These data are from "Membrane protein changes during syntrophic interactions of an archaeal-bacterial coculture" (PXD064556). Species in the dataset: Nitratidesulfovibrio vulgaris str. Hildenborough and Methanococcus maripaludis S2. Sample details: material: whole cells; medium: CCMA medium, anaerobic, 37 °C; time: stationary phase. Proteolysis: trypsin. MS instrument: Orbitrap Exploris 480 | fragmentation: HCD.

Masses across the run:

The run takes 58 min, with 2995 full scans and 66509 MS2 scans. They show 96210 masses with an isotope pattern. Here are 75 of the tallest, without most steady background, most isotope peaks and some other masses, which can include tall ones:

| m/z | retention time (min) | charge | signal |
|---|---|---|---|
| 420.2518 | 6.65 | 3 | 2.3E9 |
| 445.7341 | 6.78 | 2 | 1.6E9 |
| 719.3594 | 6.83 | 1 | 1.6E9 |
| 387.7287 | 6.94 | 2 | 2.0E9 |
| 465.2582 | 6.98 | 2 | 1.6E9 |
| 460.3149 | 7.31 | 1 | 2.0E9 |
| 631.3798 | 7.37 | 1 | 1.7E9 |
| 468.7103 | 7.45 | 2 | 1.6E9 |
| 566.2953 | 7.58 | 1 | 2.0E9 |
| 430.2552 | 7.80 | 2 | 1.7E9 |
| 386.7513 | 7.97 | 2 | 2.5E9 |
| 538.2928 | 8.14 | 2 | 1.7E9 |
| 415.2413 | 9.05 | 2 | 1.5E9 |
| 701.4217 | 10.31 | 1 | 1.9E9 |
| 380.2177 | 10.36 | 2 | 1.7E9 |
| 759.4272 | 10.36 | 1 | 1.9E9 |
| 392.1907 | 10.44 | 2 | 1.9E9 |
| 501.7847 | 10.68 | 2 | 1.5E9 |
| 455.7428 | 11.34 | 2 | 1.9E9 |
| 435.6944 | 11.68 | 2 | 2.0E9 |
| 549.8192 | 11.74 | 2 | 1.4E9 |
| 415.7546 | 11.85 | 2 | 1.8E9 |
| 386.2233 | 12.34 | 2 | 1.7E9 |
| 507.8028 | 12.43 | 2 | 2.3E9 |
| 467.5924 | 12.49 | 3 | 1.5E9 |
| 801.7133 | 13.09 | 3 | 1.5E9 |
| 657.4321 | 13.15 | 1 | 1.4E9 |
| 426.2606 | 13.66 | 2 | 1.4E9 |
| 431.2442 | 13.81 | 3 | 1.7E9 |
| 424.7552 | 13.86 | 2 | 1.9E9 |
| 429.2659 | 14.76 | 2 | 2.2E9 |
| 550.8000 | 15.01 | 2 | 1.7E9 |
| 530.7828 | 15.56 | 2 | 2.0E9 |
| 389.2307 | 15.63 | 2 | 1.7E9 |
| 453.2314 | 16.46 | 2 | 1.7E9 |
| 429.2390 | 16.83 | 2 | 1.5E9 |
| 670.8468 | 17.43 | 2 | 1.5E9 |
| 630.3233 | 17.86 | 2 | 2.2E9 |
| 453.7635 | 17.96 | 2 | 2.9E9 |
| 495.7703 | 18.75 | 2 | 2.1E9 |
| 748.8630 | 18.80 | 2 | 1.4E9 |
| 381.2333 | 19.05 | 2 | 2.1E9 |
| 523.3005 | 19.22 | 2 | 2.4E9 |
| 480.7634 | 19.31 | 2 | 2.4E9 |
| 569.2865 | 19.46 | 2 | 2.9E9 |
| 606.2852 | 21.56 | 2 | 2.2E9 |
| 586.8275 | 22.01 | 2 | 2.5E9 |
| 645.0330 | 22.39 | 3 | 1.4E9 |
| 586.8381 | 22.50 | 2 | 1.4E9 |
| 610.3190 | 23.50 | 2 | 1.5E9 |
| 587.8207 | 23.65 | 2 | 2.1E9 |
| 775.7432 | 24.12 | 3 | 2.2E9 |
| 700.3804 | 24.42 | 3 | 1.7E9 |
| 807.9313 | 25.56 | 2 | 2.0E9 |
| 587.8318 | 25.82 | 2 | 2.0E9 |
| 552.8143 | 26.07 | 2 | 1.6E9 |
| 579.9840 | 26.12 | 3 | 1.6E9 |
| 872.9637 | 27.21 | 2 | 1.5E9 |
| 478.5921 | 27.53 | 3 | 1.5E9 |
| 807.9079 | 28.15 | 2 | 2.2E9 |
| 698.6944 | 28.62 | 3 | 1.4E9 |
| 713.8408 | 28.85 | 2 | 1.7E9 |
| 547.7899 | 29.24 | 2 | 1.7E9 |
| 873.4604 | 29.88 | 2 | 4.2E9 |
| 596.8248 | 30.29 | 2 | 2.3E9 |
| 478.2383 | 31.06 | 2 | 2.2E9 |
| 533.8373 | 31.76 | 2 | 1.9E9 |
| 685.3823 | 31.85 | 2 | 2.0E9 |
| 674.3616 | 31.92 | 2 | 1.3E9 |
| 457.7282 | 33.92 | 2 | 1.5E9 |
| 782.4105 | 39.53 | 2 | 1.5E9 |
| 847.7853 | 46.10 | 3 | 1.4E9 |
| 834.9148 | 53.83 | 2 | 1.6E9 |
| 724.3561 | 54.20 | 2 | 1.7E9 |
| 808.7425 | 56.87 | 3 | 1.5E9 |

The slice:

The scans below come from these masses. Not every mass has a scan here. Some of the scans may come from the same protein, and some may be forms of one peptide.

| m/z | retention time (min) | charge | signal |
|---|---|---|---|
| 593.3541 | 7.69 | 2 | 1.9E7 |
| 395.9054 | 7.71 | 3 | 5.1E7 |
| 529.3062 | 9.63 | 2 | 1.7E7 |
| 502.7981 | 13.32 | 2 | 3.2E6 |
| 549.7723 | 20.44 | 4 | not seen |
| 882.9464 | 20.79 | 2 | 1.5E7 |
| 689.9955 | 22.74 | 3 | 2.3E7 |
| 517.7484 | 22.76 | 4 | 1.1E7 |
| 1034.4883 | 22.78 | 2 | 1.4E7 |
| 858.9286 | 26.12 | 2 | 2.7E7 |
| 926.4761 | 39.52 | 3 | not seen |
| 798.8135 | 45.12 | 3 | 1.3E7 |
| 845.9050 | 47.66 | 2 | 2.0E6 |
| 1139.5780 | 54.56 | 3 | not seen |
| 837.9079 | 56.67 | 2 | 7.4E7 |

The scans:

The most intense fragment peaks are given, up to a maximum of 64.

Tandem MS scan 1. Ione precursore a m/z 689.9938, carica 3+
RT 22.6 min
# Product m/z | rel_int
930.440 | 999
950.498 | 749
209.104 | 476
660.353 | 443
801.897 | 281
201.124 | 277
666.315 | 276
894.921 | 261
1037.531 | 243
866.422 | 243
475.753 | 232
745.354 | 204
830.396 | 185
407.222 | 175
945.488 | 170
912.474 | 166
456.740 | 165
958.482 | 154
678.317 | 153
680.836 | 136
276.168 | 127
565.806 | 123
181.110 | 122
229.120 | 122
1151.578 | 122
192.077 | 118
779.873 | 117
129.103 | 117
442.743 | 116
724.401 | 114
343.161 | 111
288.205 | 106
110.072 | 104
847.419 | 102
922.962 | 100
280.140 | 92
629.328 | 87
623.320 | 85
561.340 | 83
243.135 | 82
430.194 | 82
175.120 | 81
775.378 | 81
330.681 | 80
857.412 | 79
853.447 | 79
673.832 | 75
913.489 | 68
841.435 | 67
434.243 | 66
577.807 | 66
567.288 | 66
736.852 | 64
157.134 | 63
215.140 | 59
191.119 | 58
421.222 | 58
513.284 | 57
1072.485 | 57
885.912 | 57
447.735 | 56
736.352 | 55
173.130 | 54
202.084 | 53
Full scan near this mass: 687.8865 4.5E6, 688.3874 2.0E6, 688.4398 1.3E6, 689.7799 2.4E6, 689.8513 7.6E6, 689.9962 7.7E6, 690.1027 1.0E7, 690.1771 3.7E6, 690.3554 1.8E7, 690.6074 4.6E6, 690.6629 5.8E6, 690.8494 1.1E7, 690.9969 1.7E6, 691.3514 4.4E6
Candidate peptides:
1. AHAETPDRDLDELEAETR: probable, 90%
From: Putative chemotaxis phosphatase, CheZ (Dvul_1621, A0A0H3A8Q2, Nitratidesulfovibrio vulgaris)
Peak identities:
- 175.120: y1
- 276.168: y2
- 847.419: y7
- 673.832: y11²⁺
- 779.873: y13²⁺
- 830.396: y14²⁺
- 894.921: y15²⁺
- 930.440: y16²⁺
- 666.315: y17³⁺
- 209.104: b2
- 280.140: b3
- 885.912: y15-H2O²⁺
- 181.110: a2
- 110.072: immonium H
Likely interfering peptide: DLNSPEYTVVSR/2 at m/z 690.35, with b2 229.120, b3 343.161, b4 430.194, y5 561.340, y6 724.401, y7 853.447, y8 950.498, y9 1037.531, y10 1151.578

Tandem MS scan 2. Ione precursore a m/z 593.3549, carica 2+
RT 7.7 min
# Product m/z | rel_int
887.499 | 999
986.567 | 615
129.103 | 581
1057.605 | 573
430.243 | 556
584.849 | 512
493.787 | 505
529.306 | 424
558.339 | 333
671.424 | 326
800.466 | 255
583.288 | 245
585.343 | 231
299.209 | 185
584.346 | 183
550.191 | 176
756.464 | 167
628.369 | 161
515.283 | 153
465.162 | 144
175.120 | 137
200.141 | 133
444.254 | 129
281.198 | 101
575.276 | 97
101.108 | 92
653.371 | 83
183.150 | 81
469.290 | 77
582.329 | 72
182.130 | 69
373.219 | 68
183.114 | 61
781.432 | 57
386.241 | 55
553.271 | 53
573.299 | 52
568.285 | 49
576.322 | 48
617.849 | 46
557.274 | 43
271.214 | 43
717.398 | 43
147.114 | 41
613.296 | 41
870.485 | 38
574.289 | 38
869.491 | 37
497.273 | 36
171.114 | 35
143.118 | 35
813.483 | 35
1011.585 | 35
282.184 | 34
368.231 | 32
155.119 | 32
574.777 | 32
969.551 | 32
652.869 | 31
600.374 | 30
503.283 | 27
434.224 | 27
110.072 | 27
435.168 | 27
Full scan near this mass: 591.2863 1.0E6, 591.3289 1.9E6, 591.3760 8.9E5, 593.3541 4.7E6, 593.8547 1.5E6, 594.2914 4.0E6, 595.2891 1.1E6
Candidate peptides:
1. KAVSELKGPTR: confident, 99%
From: Putative chemotaxis phosphatase, CheZ (Dvul_1621, A0A0H3A8Q2, Nitratidesulfovibrio vulgaris)
Peak identities:
- 175.120: y1
- 373.219: y3
- 430.243: y4
- 558.339: y5
- 671.424: y6
- 800.466: y7
- 887.499: y8
- 444.254: y8²⁺
- 986.567: y9
- 493.787: y9²⁺
- 1057.605: y10
- 529.306: y10²⁺
- 200.141: b2
- 299.209: b3
- 386.241: b4
- 515.283: b5
- 628.369: b6
- 756.464: b7
- 813.483: b8
- 1011.585: b10
- 869.491: y8-H2O
- 182.130: b2-H2O
- 183.114: b2-NH3
- 281.198: b3-H2O
- 282.184: b3-NH3
- 368.231: b4-H2O
- 497.273: b5-H2O
- 101.108: a1
- 271.214: a3
- 600.374: a6
- 584.346: precursor-H2O²⁺
- 143.118: int(AV-CO)
- 171.114: int(AV)

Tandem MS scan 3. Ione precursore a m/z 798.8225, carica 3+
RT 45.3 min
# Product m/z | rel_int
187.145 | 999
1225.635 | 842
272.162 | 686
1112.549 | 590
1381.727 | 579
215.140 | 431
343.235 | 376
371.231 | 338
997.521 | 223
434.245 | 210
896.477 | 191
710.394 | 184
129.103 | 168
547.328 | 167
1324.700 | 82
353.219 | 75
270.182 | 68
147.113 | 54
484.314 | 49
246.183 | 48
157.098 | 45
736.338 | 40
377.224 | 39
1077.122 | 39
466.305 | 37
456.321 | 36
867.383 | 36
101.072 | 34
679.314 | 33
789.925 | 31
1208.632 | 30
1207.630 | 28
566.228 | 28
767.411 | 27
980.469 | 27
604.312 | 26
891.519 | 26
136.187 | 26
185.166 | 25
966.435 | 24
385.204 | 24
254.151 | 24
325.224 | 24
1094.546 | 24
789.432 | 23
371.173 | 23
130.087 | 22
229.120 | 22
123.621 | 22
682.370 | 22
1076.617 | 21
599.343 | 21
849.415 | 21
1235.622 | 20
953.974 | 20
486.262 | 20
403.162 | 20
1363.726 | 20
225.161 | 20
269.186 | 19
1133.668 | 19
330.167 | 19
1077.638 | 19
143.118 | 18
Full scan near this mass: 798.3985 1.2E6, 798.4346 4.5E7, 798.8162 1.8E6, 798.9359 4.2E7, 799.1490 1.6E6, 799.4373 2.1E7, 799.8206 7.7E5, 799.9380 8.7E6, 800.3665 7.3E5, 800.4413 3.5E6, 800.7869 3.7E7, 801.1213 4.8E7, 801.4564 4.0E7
Candidate peptides: no reliable match
A peptide near this m/z would explain some peaks: TLGVIDTWYLGMVK/2 at m/z 798.43, with y1 147.113, b2 215.140, y2 246.183, b3 272.162, b4 371.231, y3 377.224, y4 434.245, b5 484.314, y5 547.328, b6 599.343, y6 710.394, y8 997.521, y9 1112.549, y10 1225.635, y11 1324.700, y12 1381.727

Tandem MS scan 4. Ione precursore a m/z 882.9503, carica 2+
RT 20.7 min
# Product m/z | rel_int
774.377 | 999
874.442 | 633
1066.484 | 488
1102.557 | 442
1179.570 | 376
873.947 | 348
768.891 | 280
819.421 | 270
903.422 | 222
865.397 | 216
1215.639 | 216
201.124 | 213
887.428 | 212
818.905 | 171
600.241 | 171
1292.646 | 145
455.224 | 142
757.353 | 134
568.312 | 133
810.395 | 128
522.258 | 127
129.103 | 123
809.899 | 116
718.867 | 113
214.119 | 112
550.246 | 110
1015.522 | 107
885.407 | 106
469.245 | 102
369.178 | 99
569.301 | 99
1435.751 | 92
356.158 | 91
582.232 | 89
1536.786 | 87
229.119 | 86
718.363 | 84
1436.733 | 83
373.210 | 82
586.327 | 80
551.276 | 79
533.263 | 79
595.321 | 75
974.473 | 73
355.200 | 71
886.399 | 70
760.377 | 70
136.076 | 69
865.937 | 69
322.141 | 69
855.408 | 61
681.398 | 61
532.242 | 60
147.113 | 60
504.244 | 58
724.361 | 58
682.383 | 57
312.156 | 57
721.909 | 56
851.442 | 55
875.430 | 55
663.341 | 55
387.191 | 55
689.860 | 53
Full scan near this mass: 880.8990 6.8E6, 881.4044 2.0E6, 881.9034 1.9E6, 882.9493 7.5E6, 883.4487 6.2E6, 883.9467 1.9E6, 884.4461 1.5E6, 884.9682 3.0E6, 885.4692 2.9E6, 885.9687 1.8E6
Candidate peptides:
1. VNTGTIIYEPGSSANNK: confident, 99%
From: Pyruvate synthase subunit PorD (porD, Q6LX46, Methanococcus maripaludis)
Peak identities:
- 147.113: y1
- 774.377: y8
- 903.422: y9
- 1066.484: y10
- 1179.570: y11
- 1292.646: y12
- 214.119: b2
- 586.327: b6
- 129.103: y1-H2O
- 757.353: y8-NH3
- 885.407: y9-H2O
- 886.399: y9-NH3
- 455.224: b5-H2O
- 568.312: b6-H2O
- 569.301: b6-NH3
- 681.398: b7-H2O
- 682.383: b7-NH3
- 873.947: precursor-H2O²⁺
- 373.210: int(TGTI)
- 136.076: immonium Y
- 874.442: precursor-H2O²⁺ isotope
Likely interfering peptide: EVTGYISKYERYEK/2 at m/z 882.94, with b2 229.119, b4 387.191, y4 595.321, b6 663.341, y5 724.361, y6 887.428, y7 1015.522, y8 1102.557, y9 1215.639

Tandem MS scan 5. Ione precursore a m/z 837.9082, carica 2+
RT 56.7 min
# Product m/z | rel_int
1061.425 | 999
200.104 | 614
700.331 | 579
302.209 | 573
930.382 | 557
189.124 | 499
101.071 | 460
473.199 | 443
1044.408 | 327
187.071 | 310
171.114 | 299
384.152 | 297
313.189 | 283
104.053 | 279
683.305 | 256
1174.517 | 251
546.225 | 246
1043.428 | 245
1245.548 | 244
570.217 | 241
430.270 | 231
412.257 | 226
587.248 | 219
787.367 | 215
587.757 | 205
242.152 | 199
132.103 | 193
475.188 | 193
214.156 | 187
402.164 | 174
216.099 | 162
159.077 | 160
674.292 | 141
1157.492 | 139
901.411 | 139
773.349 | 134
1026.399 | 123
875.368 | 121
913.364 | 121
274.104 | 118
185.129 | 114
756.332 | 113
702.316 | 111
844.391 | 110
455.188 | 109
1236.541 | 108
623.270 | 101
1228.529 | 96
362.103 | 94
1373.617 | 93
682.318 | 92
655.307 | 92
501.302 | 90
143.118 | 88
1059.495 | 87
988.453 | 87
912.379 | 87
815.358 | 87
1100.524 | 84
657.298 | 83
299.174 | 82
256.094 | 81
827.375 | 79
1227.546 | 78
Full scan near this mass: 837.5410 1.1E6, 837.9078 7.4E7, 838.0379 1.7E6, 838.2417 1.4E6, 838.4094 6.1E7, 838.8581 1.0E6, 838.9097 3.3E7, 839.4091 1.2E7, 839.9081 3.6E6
Candidate peptides:
1. DASQANIDDMLAQLGL: confident, 99%
From: Putative chemotaxis phosphatase, CheZ (Dvul_1621, A0A0H3A8Q2, Nitratidesulfovibrio vulgaris)
Peak identities:
- 132.103: y1
- 189.124: y2
- 302.209: y3
- 430.270: y4
- 501.302: y5
- 187.071: b2
- 274.104: b3
- 402.164: b4
- 473.199: b5
- 587.248: b6
- 700.331: b7
- 815.358: b8
- 930.382: b9
- 1061.425: b10
- 1174.517: b11
- 1245.548: b12
- 1373.617: b13
- 171.114: y2-H2O
- 412.257: y4-H2O
- 256.094: b3-H2O
- 384.152: b4-H2O
- 455.188: b5-H2O
- 570.217: b6-NH3
- 682.318: b7-H2O
- 683.305: b7-NH3
- 912.379: b9-H2O
- 913.364: b9-NH3
- 1044.408: b10-NH3
- 1157.492: b11-NH3
- 1227.546: b12-H2O
- 1228.529: b12-NH3
- 159.077: a2
- 787.367: a8
- 185.129: int(LA)
- 200.104: int(QA)
- 214.156: int(QL-CO)
- 216.099: int(SQ)
- 242.152: int(QL)
- 299.174: int(ANI)
- 313.189: int(LAQ)
- 362.103: int(DDM)
- 475.188: int(IDDM)
- 101.071: immonium Q
- 104.053: immonium M

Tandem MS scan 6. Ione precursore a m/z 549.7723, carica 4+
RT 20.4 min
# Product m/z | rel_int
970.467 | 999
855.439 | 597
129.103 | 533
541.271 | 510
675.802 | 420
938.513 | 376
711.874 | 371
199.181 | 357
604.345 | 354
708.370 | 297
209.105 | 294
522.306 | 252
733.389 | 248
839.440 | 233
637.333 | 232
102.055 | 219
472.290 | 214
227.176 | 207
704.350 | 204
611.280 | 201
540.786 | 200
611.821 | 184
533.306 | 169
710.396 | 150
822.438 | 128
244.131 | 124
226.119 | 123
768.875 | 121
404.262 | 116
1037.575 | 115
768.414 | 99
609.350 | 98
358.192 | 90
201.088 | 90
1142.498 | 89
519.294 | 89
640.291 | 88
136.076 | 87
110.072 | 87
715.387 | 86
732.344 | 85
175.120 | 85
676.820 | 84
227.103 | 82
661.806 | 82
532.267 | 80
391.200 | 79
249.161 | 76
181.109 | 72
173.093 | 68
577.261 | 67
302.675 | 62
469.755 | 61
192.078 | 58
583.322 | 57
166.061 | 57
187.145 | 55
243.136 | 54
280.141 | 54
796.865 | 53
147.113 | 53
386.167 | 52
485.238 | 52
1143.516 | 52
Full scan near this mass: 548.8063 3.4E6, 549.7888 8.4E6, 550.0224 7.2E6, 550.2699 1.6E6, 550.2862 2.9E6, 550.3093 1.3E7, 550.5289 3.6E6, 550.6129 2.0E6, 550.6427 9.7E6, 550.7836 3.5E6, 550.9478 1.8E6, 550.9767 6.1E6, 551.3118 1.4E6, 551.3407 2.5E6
Against scan 1, this peptide measures about 128.10 Da heavier. Shared peaks include that scan's b2 and b3. Moved by the same mass: that scan's y2 to 404.262 (y3 here).
Candidate peptides:
1. AHAETPDRDLDELEAETRK: confident, 99%
From: Putative chemotaxis phosphatase, CheZ (Dvul_1621, A0A0H3A8Q2, Nitratidesulfovibrio vulgaris)
Peak identities:
- 147.113: y1
- 404.262: y3
- 533.306: y4
- 604.345: y5
- 302.675: y5²⁺
- 733.389: y6
- 209.105: b2
- 280.141: b3
- 611.280: b11²⁺
- 675.802: b12²⁺
- 732.344: b13²⁺
- 796.865: b14²⁺
- 129.103: y1-H2O
- 358.192: y6-H2O²⁺
- 181.109: a2
- 102.055: immonium E
- 110.072: immonium H
Likely interfering peptide: ILAEGGAVVETHPLSR/3 at m/z 550.31, with y1 175.120, b2 227.176, y4 472.290, y5 609.350, y6 710.396, y7 839.440, y8 938.513, y9 1037.575

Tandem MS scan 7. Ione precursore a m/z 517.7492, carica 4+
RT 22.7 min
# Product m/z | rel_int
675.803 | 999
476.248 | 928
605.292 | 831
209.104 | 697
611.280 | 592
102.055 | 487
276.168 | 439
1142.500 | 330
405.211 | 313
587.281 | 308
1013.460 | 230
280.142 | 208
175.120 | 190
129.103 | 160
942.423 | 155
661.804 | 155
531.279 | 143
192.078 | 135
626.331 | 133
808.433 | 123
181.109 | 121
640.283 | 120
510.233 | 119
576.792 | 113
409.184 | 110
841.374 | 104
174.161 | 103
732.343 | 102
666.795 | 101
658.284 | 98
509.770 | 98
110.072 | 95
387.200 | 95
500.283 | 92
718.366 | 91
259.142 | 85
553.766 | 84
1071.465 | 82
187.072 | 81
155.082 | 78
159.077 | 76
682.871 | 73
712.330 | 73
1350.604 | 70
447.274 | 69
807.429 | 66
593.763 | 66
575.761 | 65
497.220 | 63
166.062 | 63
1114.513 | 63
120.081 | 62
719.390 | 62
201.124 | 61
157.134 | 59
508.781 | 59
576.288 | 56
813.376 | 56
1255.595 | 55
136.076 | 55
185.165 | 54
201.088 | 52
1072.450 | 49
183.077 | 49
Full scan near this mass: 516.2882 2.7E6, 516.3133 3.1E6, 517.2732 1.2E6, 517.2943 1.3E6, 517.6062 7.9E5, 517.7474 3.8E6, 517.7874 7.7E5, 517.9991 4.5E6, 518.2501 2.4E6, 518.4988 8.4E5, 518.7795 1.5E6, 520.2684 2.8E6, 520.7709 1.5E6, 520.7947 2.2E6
The same neutral mass as scan 1, in a different charge state and at about the same time. Shared peaks include that scan's b2, b3, y1 and y2.
Candidate peptides:
1. AHAETPDRDLDELEAETR: confident, 99%
From: Putative chemotaxis phosphatase, CheZ (Dvul_1621, A0A0H3A8Q2, Nitratidesulfovibrio vulgaris)
Peak identities:
- 175.120: y1
- 276.168: y2
- 405.211: y3
- 476.248: y4
- 605.292: y5
- 209.104: b2
- 280.142: b3
- 409.184: b4
- 510.233: b5
- 497.220: b9²⁺
- 553.766: b10²⁺
- 611.280: b11²⁺
- 1350.604: b12
- 675.803: b12²⁺
- 732.343: b13²⁺
- 259.142: y2-NH3
- 387.200: y3-H2O
- 587.281: y5-H2O
- 666.795: b12-H2O²⁺
- 181.109: a2
- 183.077: int(AE-H2O)
- 201.088: int(AE)
- 712.330: int(PDRDLD)
- 102.055: immonium E
- 110.072: immonium H

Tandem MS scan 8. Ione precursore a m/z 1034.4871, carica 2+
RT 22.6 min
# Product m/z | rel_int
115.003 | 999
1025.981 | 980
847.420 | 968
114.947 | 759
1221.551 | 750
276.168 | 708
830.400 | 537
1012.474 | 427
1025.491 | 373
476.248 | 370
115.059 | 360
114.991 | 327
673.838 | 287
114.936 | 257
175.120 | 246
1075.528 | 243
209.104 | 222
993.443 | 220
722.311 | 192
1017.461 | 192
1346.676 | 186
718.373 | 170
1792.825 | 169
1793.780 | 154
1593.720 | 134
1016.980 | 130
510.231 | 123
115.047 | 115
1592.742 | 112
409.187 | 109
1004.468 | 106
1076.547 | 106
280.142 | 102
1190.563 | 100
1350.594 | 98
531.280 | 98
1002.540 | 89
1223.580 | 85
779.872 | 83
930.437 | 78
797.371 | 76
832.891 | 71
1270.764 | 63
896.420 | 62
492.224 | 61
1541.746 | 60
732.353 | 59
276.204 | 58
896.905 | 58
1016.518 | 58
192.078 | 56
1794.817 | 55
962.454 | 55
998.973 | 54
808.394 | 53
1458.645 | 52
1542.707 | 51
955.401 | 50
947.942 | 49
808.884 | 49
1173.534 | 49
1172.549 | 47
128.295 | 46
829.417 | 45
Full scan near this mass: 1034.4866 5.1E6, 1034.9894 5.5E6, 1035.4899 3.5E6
Same neutral mass as scan 1, at another charge and at about the same time. Recurring here: scan 1's b3, y1, y2, y7, y11²⁺, y13²⁺, y14²⁺ and y16²⁺.
Candidate peptides:
1. AHAETPDRDLDELEAETR: confident, 99%
From: Putative chemotaxis phosphatase, CheZ (Dvul_1621, A0A0H3A8Q2, Nitratidesulfovibrio vulgaris)
Peak identities:
- 175.120: y1
- 276.168: y2
- 476.248: y4
- 718.373: y6
- 847.420: y7
- 962.454: y8
- 1075.528: y9
- 1190.563: y10
- 1346.676: y11
- 673.838: y11²⁺
- 779.872: y13²⁺
- 830.400: y14²⁺
- 930.437: y16²⁺
- 998.973: y17²⁺
- 209.104: b2
- 280.142: b3
- 409.187: b4
- 510.231: b5
- 722.311: b7
- 993.443: b9
- 1221.551: b11
- 1350.594: b12
- 732.353: b13²⁺
- 1592.742: b14
- 1792.825: b16
- 896.905: b16²⁺
- 829.417: y7-H2O
- 1172.549: y10-H2O
- 1173.534: y10-NH3
- 492.224: b5-H2O
- 1025.491: precursor-H2O²⁺
- 1025.981: precursor-NH3²⁺

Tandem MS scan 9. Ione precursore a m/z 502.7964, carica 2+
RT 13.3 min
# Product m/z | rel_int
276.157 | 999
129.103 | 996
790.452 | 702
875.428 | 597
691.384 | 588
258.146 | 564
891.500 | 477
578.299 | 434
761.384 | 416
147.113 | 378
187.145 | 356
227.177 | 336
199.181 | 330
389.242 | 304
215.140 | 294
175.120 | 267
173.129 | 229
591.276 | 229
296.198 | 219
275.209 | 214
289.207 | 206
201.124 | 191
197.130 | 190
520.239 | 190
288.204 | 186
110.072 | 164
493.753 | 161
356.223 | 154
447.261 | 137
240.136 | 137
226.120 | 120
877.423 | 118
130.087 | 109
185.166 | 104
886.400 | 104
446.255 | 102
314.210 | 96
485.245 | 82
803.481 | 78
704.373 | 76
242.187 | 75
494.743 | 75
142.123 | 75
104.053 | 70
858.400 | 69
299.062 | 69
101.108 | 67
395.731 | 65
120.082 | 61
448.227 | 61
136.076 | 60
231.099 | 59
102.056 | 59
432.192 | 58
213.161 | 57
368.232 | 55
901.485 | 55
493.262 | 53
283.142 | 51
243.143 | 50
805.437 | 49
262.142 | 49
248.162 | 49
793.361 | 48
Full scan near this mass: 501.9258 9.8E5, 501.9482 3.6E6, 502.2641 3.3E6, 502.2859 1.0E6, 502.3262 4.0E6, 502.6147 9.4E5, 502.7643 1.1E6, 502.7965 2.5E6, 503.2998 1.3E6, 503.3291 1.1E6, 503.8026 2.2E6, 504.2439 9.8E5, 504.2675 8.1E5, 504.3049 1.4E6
Candidate peptides:
1. ITVIMGDKK: confident, 99%
From: HD phosphohydrolase family member (MMP0174, Q6M0U4, Methanococcus maripaludis)
Peak identities:
- 147.113: y1
- 275.209: y2
- 447.261: y4
- 578.299: y5
- 691.384: y6
- 790.452: y7
- 395.731: y7²⁺
- 891.500: y8
- 446.255: y8²⁺
- 215.140: b2
- 314.210: b3
- 129.103: y1-H2O
- 130.087: y1-NH3
- 197.130: b2-H2O
- 296.198: b3-H2O
- 187.145: a2
- 432.192: int(MGDK)
- 101.108: immonium K
- 104.053: immonium M

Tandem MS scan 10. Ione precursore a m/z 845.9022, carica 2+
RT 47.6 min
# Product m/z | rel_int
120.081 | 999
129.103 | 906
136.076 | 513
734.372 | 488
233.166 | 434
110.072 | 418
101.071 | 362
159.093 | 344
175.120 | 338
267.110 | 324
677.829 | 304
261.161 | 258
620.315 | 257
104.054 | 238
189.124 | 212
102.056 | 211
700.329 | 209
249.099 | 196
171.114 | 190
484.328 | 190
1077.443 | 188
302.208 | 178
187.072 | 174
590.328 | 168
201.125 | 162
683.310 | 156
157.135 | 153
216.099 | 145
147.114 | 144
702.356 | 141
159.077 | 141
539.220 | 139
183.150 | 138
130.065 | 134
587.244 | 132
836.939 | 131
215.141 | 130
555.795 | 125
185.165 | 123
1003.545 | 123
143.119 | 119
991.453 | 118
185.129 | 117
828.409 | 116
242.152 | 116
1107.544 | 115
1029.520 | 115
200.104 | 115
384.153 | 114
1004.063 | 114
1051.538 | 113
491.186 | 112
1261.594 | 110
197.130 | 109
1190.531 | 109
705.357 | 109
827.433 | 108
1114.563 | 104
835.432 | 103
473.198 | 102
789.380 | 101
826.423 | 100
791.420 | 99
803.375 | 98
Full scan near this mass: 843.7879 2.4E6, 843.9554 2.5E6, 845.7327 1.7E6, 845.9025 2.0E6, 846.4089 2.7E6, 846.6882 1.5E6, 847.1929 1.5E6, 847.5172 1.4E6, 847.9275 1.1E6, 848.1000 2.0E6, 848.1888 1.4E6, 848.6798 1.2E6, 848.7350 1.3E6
Compared with scan 5, the neutral mass is about 15.99 Da heavier. The peaks in common include scan 5's b2, b5, b6, b7, y2 and y3.
Candidate peptides:
1. DASQANIDDM[Oxidation]LAQLGL: probable, 90%
From: Putative chemotaxis phosphatase, CheZ (Dvul_1621, A0A0H3A8Q2, Nitratidesulfovibrio vulgaris)
Peak identities:
- 189.124: y2
- 302.208: y3
- 187.072: b2
- 473.198: b5
- 587.244: b6
- 700.329: b7
- 171.114: y2-H2O
- 384.153: b4-H2O
- 683.310: b7-NH3
- 159.077: a2
- 101.071: immonium Q
- 104.054: immonium M

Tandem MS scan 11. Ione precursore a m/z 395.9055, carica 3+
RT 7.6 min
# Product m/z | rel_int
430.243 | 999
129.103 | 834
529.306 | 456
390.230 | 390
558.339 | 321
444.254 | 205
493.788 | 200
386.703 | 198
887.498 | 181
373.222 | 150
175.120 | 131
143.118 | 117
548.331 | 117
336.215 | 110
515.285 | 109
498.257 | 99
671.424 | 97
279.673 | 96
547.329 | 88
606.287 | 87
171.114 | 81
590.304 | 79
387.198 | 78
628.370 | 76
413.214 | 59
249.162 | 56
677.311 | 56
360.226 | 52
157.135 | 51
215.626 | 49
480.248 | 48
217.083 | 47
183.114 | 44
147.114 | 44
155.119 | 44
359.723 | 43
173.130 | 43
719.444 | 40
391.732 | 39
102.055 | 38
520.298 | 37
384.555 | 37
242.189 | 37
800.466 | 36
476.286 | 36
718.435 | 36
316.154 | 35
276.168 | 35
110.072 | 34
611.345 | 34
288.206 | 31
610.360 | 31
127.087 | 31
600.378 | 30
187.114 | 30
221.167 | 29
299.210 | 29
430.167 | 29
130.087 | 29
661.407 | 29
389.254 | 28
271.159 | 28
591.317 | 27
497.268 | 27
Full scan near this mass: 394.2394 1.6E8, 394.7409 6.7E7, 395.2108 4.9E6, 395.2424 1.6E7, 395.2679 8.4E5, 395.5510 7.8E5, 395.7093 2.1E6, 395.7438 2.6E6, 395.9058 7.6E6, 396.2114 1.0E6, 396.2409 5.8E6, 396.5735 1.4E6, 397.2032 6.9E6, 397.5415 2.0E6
Same neutral mass as scan 2, in a different charge state and at about the same time. Shared peaks include that scan's y4, y5, y6, y7, y8, y8²⁺, y9²⁺ and y10²⁺.
Candidate peptides:
1. KAVSELKGPTR: confident, 99%
From: Putative chemotaxis phosphatase, CheZ (Dvul_1621, A0A0H3A8Q2, Nitratidesulfovibrio vulgaris)
Peak identities:
- 175.120: y1
- 276.168: y2
- 373.222: y3
- 187.114: y3²⁺
- 430.243: y4
- 215.626: y4²⁺
- 558.339: y5
- 279.673: y5²⁺
- 671.424: y6
- 336.215: y6²⁺
- 800.466: y7
- 887.498: y8
- 444.254: y8²⁺
- 493.788: y9²⁺
- 529.306: y10²⁺
- 299.210: b3
- 515.285: b5
- 628.370: b6
- 413.214: y4-NH3
- 271.159: y5-NH3²⁺
- 391.732: y7-H2O²⁺
- 520.298: y10-H2O²⁺
- 183.114: b2-NH3
- 498.257: b5-NH3
- 610.360: b6-H2O
- 611.345: b6-NH3
- 600.378: a6
- 390.230: precursor-NH3³⁺
- 143.118: int(AV-CO)
- 171.114: int(AV)
- 217.083: int(SE)
- 242.189: int(LK)
- 316.154: int(VSE)
- 102.055: immonium E

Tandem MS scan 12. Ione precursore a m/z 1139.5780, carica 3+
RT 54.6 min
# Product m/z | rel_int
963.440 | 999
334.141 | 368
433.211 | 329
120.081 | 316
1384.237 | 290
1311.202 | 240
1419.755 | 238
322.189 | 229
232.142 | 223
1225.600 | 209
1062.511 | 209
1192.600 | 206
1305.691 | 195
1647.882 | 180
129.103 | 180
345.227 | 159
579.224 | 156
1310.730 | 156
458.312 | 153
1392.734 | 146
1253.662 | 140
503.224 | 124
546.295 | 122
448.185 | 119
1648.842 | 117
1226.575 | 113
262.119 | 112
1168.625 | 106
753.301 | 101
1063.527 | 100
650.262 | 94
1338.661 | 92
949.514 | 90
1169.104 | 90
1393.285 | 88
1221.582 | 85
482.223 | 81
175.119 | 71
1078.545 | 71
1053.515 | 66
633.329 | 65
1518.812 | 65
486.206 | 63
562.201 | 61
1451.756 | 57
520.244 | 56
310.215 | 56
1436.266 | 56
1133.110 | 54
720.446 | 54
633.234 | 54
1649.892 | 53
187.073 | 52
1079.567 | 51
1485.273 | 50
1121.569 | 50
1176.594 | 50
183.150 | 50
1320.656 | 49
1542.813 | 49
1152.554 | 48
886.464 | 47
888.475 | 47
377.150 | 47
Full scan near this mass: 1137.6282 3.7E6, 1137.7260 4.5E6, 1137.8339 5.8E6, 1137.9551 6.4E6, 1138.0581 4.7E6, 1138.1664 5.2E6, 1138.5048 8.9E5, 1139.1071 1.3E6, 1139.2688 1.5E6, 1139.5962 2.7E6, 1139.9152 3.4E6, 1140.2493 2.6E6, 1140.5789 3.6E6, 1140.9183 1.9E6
Candidate peptides: no reliable match

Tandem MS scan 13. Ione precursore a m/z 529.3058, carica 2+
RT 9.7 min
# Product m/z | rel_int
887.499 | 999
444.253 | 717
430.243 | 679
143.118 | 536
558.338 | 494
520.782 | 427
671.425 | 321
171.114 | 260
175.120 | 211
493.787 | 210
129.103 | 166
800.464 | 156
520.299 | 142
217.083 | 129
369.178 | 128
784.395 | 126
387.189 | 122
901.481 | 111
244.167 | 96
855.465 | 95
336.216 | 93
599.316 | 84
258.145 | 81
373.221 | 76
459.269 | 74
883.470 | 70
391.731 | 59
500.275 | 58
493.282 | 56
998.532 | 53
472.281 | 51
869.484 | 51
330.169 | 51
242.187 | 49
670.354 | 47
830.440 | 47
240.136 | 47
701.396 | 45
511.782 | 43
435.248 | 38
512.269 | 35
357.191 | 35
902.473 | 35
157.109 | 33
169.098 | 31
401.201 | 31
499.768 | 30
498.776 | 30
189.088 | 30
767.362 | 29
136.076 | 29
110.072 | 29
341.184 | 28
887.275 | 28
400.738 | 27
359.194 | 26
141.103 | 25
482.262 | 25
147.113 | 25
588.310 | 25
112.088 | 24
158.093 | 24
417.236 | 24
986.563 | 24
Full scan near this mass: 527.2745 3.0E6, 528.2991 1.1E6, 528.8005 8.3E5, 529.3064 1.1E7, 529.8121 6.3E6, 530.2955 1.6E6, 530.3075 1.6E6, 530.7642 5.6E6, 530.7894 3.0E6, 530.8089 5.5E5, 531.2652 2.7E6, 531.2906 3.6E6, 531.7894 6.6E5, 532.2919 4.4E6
Compared with scan 11, this peptide measures about 128.10 Da lighter. Shared peaks include that scan's y4, y5, y6, y6²⁺, y7, y8, y8²⁺ and y9²⁺. Moved by the same mass: scan 11's b3 to 171.114 (b2 here), b5 to 387.189 (b4 here), b6 to 500.275 (b5 here).
Candidate peptides:
1. AVSELKGPTR: confident, 99%
From: Putative chemotaxis phosphatase, CheZ (Dvul_1621, A0A0H3A8Q2, Nitratidesulfovibrio vulgaris)
Peak identities:
- 175.120: y1
- 373.221: y3
- 430.243: y4
- 558.338: y5
- 671.425: y6
- 336.216: y6²⁺
- 800.464: y7
- 400.738: y7²⁺
- 887.499: y8
- 444.253: y8²⁺
- 986.563: y9
- 493.787: y9²⁺
- 171.114: b2
- 258.145: b3
- 387.189: b4
- 500.275: b5
- 157.109: y1-H2O
- 158.093: y1-NH3
- 869.484: y8-H2O
- 435.248: y8-H2O²⁺
- 240.136: b3-H2O
- 369.178: b4-H2O
- 482.262: b5-H2O
- 143.118: a2
- 359.194: a4
- 472.281: a5
- 520.299: precursor-H2O²⁺
- 189.088: int(SE-CO)
- 217.083: int(SE)
- 242.187: int(LK)
- 330.169: int(SEL)
- 112.088: immonium R-NH3
Likely interfering peptide: RAEIEANVR/2 at m/z 529.29, with b3 357.191, y4 459.269, y5 588.310, b5 599.316, b6 670.354, y6 701.396, b7 784.395, y7 830.440, b8 883.470, y8 901.481

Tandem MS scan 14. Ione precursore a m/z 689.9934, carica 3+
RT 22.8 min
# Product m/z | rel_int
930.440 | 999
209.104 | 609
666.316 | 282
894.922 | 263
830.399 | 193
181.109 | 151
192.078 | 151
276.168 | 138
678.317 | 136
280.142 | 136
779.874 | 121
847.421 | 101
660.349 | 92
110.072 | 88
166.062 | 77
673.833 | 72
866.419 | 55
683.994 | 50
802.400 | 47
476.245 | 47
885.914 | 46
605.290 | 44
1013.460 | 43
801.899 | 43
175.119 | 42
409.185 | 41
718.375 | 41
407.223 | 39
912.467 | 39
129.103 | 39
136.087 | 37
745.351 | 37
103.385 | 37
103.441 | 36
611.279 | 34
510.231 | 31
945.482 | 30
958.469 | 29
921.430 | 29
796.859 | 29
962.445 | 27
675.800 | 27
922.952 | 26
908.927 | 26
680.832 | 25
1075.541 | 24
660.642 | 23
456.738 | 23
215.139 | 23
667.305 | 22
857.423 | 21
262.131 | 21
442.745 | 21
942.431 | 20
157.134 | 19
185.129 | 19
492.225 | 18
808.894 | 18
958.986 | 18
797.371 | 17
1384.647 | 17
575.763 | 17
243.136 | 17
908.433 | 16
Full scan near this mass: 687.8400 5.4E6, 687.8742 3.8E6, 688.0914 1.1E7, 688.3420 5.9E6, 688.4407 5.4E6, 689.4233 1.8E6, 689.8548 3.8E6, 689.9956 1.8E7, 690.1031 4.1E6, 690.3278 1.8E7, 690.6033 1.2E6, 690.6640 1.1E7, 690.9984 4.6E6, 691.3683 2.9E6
The same precursor as scan 1 and at about the same time. Recurring here: scan 1's y2, y7, y11²⁺, y13²⁺, y14²⁺, y15²⁺, y16²⁺ and y17³⁺.
Candidate peptides:
1. AHAETPDRDLDELEAETR: confident, 99%
From: Putative chemotaxis phosphatase, CheZ (Dvul_1621, A0A0H3A8Q2, Nitratidesulfovibrio vulgaris)
Peak identities:
- 175.119: y1
- 276.168: y2
- 476.245: y4
- 605.290: y5
- 718.375: y6
- 847.421: y7
- 962.445: y8
- 1075.541: y9
- 673.833: y11²⁺
- 779.874: y13²⁺
- 830.399: y14²⁺
- 894.922: y15²⁺
- 930.440: y16²⁺
- 666.316: y17³⁺
- 209.104: b2
- 280.142: b3
- 409.185: b4
- 510.231: b5
- 611.279: b11²⁺
- 675.800: b12²⁺
- 796.859: b14²⁺
- 885.914: y15-H2O²⁺
- 921.430: y16-H2O²⁺
- 262.131: b3-H2O
- 492.225: b5-H2O
- 181.109: a2
- 683.994: precursor-H2O³⁺
- 215.139: int(EL-CO)
- 243.136: int(EL)
- 110.072: immonium H

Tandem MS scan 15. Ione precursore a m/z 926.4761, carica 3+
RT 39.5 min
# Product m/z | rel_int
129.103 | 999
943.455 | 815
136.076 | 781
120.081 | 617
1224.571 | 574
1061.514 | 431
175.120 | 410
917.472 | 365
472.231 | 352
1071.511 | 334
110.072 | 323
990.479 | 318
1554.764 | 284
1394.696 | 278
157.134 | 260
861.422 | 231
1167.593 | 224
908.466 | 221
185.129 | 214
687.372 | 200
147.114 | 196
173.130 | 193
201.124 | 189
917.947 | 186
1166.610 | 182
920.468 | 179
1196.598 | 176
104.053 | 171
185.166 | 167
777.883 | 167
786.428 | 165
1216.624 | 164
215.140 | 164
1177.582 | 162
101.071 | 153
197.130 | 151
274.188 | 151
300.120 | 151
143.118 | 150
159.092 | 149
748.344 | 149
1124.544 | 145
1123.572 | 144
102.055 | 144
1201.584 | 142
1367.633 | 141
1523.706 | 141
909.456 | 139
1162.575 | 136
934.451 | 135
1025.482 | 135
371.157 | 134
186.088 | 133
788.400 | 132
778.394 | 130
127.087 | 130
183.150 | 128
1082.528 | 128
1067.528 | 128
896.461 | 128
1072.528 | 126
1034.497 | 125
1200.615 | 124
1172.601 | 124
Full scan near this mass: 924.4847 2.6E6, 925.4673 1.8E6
Candidate peptides: no reliable match

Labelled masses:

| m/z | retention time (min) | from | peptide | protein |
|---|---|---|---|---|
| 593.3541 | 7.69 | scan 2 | KAVSELKGPTR | Putative chemotaxis phosphatase, CheZ (A0A0H3A8Q2) |
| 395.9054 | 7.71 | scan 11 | KAVSELKGPTR | Putative chemotaxis phosphatase, CheZ (A0A0H3A8Q2) |
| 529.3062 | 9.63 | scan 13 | AVSELKGPTR | Putative chemotaxis phosphatase, CheZ (A0A0H3A8Q2) |
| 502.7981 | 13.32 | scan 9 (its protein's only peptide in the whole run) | ITVIMGDKK | HD phosphohydrolase family member (Q6M0U4) (rests on one peptide) |
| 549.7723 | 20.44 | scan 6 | AHAETPDRDLDELEAETRK | Putative chemotaxis phosphatase, CheZ (A0A0H3A8Q2) |
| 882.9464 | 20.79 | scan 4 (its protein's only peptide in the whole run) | VNTGTIIYEPGSSANNK | porD (rests on one peptide) |
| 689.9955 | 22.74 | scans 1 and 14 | AHAETPDRDLDELEAETR | Putative chemotaxis phosphatase, CheZ (A0A0H3A8Q2) |
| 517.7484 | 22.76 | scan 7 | AHAETPDRDLDELEAETR | Putative chemotaxis phosphatase, CheZ (A0A0H3A8Q2) |
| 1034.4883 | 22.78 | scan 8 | AHAETPDRDLDELEAETR | Putative chemotaxis phosphatase, CheZ (A0A0H3A8Q2) |
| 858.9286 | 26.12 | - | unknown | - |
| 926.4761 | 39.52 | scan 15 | unknown | - |
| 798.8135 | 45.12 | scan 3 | unknown | - |
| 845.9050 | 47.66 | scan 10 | DASQANIDDM[Oxidation]LAQLGL | Putative chemotaxis phosphatase, CheZ (A0A0H3A8Q2) |
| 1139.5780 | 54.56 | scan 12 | unknown | - |
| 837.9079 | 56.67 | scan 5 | DASQANIDDMLAQLGL | Putative chemotaxis phosphatase, CheZ (A0A0H3A8Q2) |

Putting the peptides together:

- Scans 1, 2, 5, 6, 7, 8, 10, 11, 13 and 14: 5 peptides of Putative chemotaxis phosphatase, CheZ (Dvul_1621, A0A0H3A8Q2, Nitratidesulfovibrio vulgaris). These scans cover residues 204-248 of its 248 residues.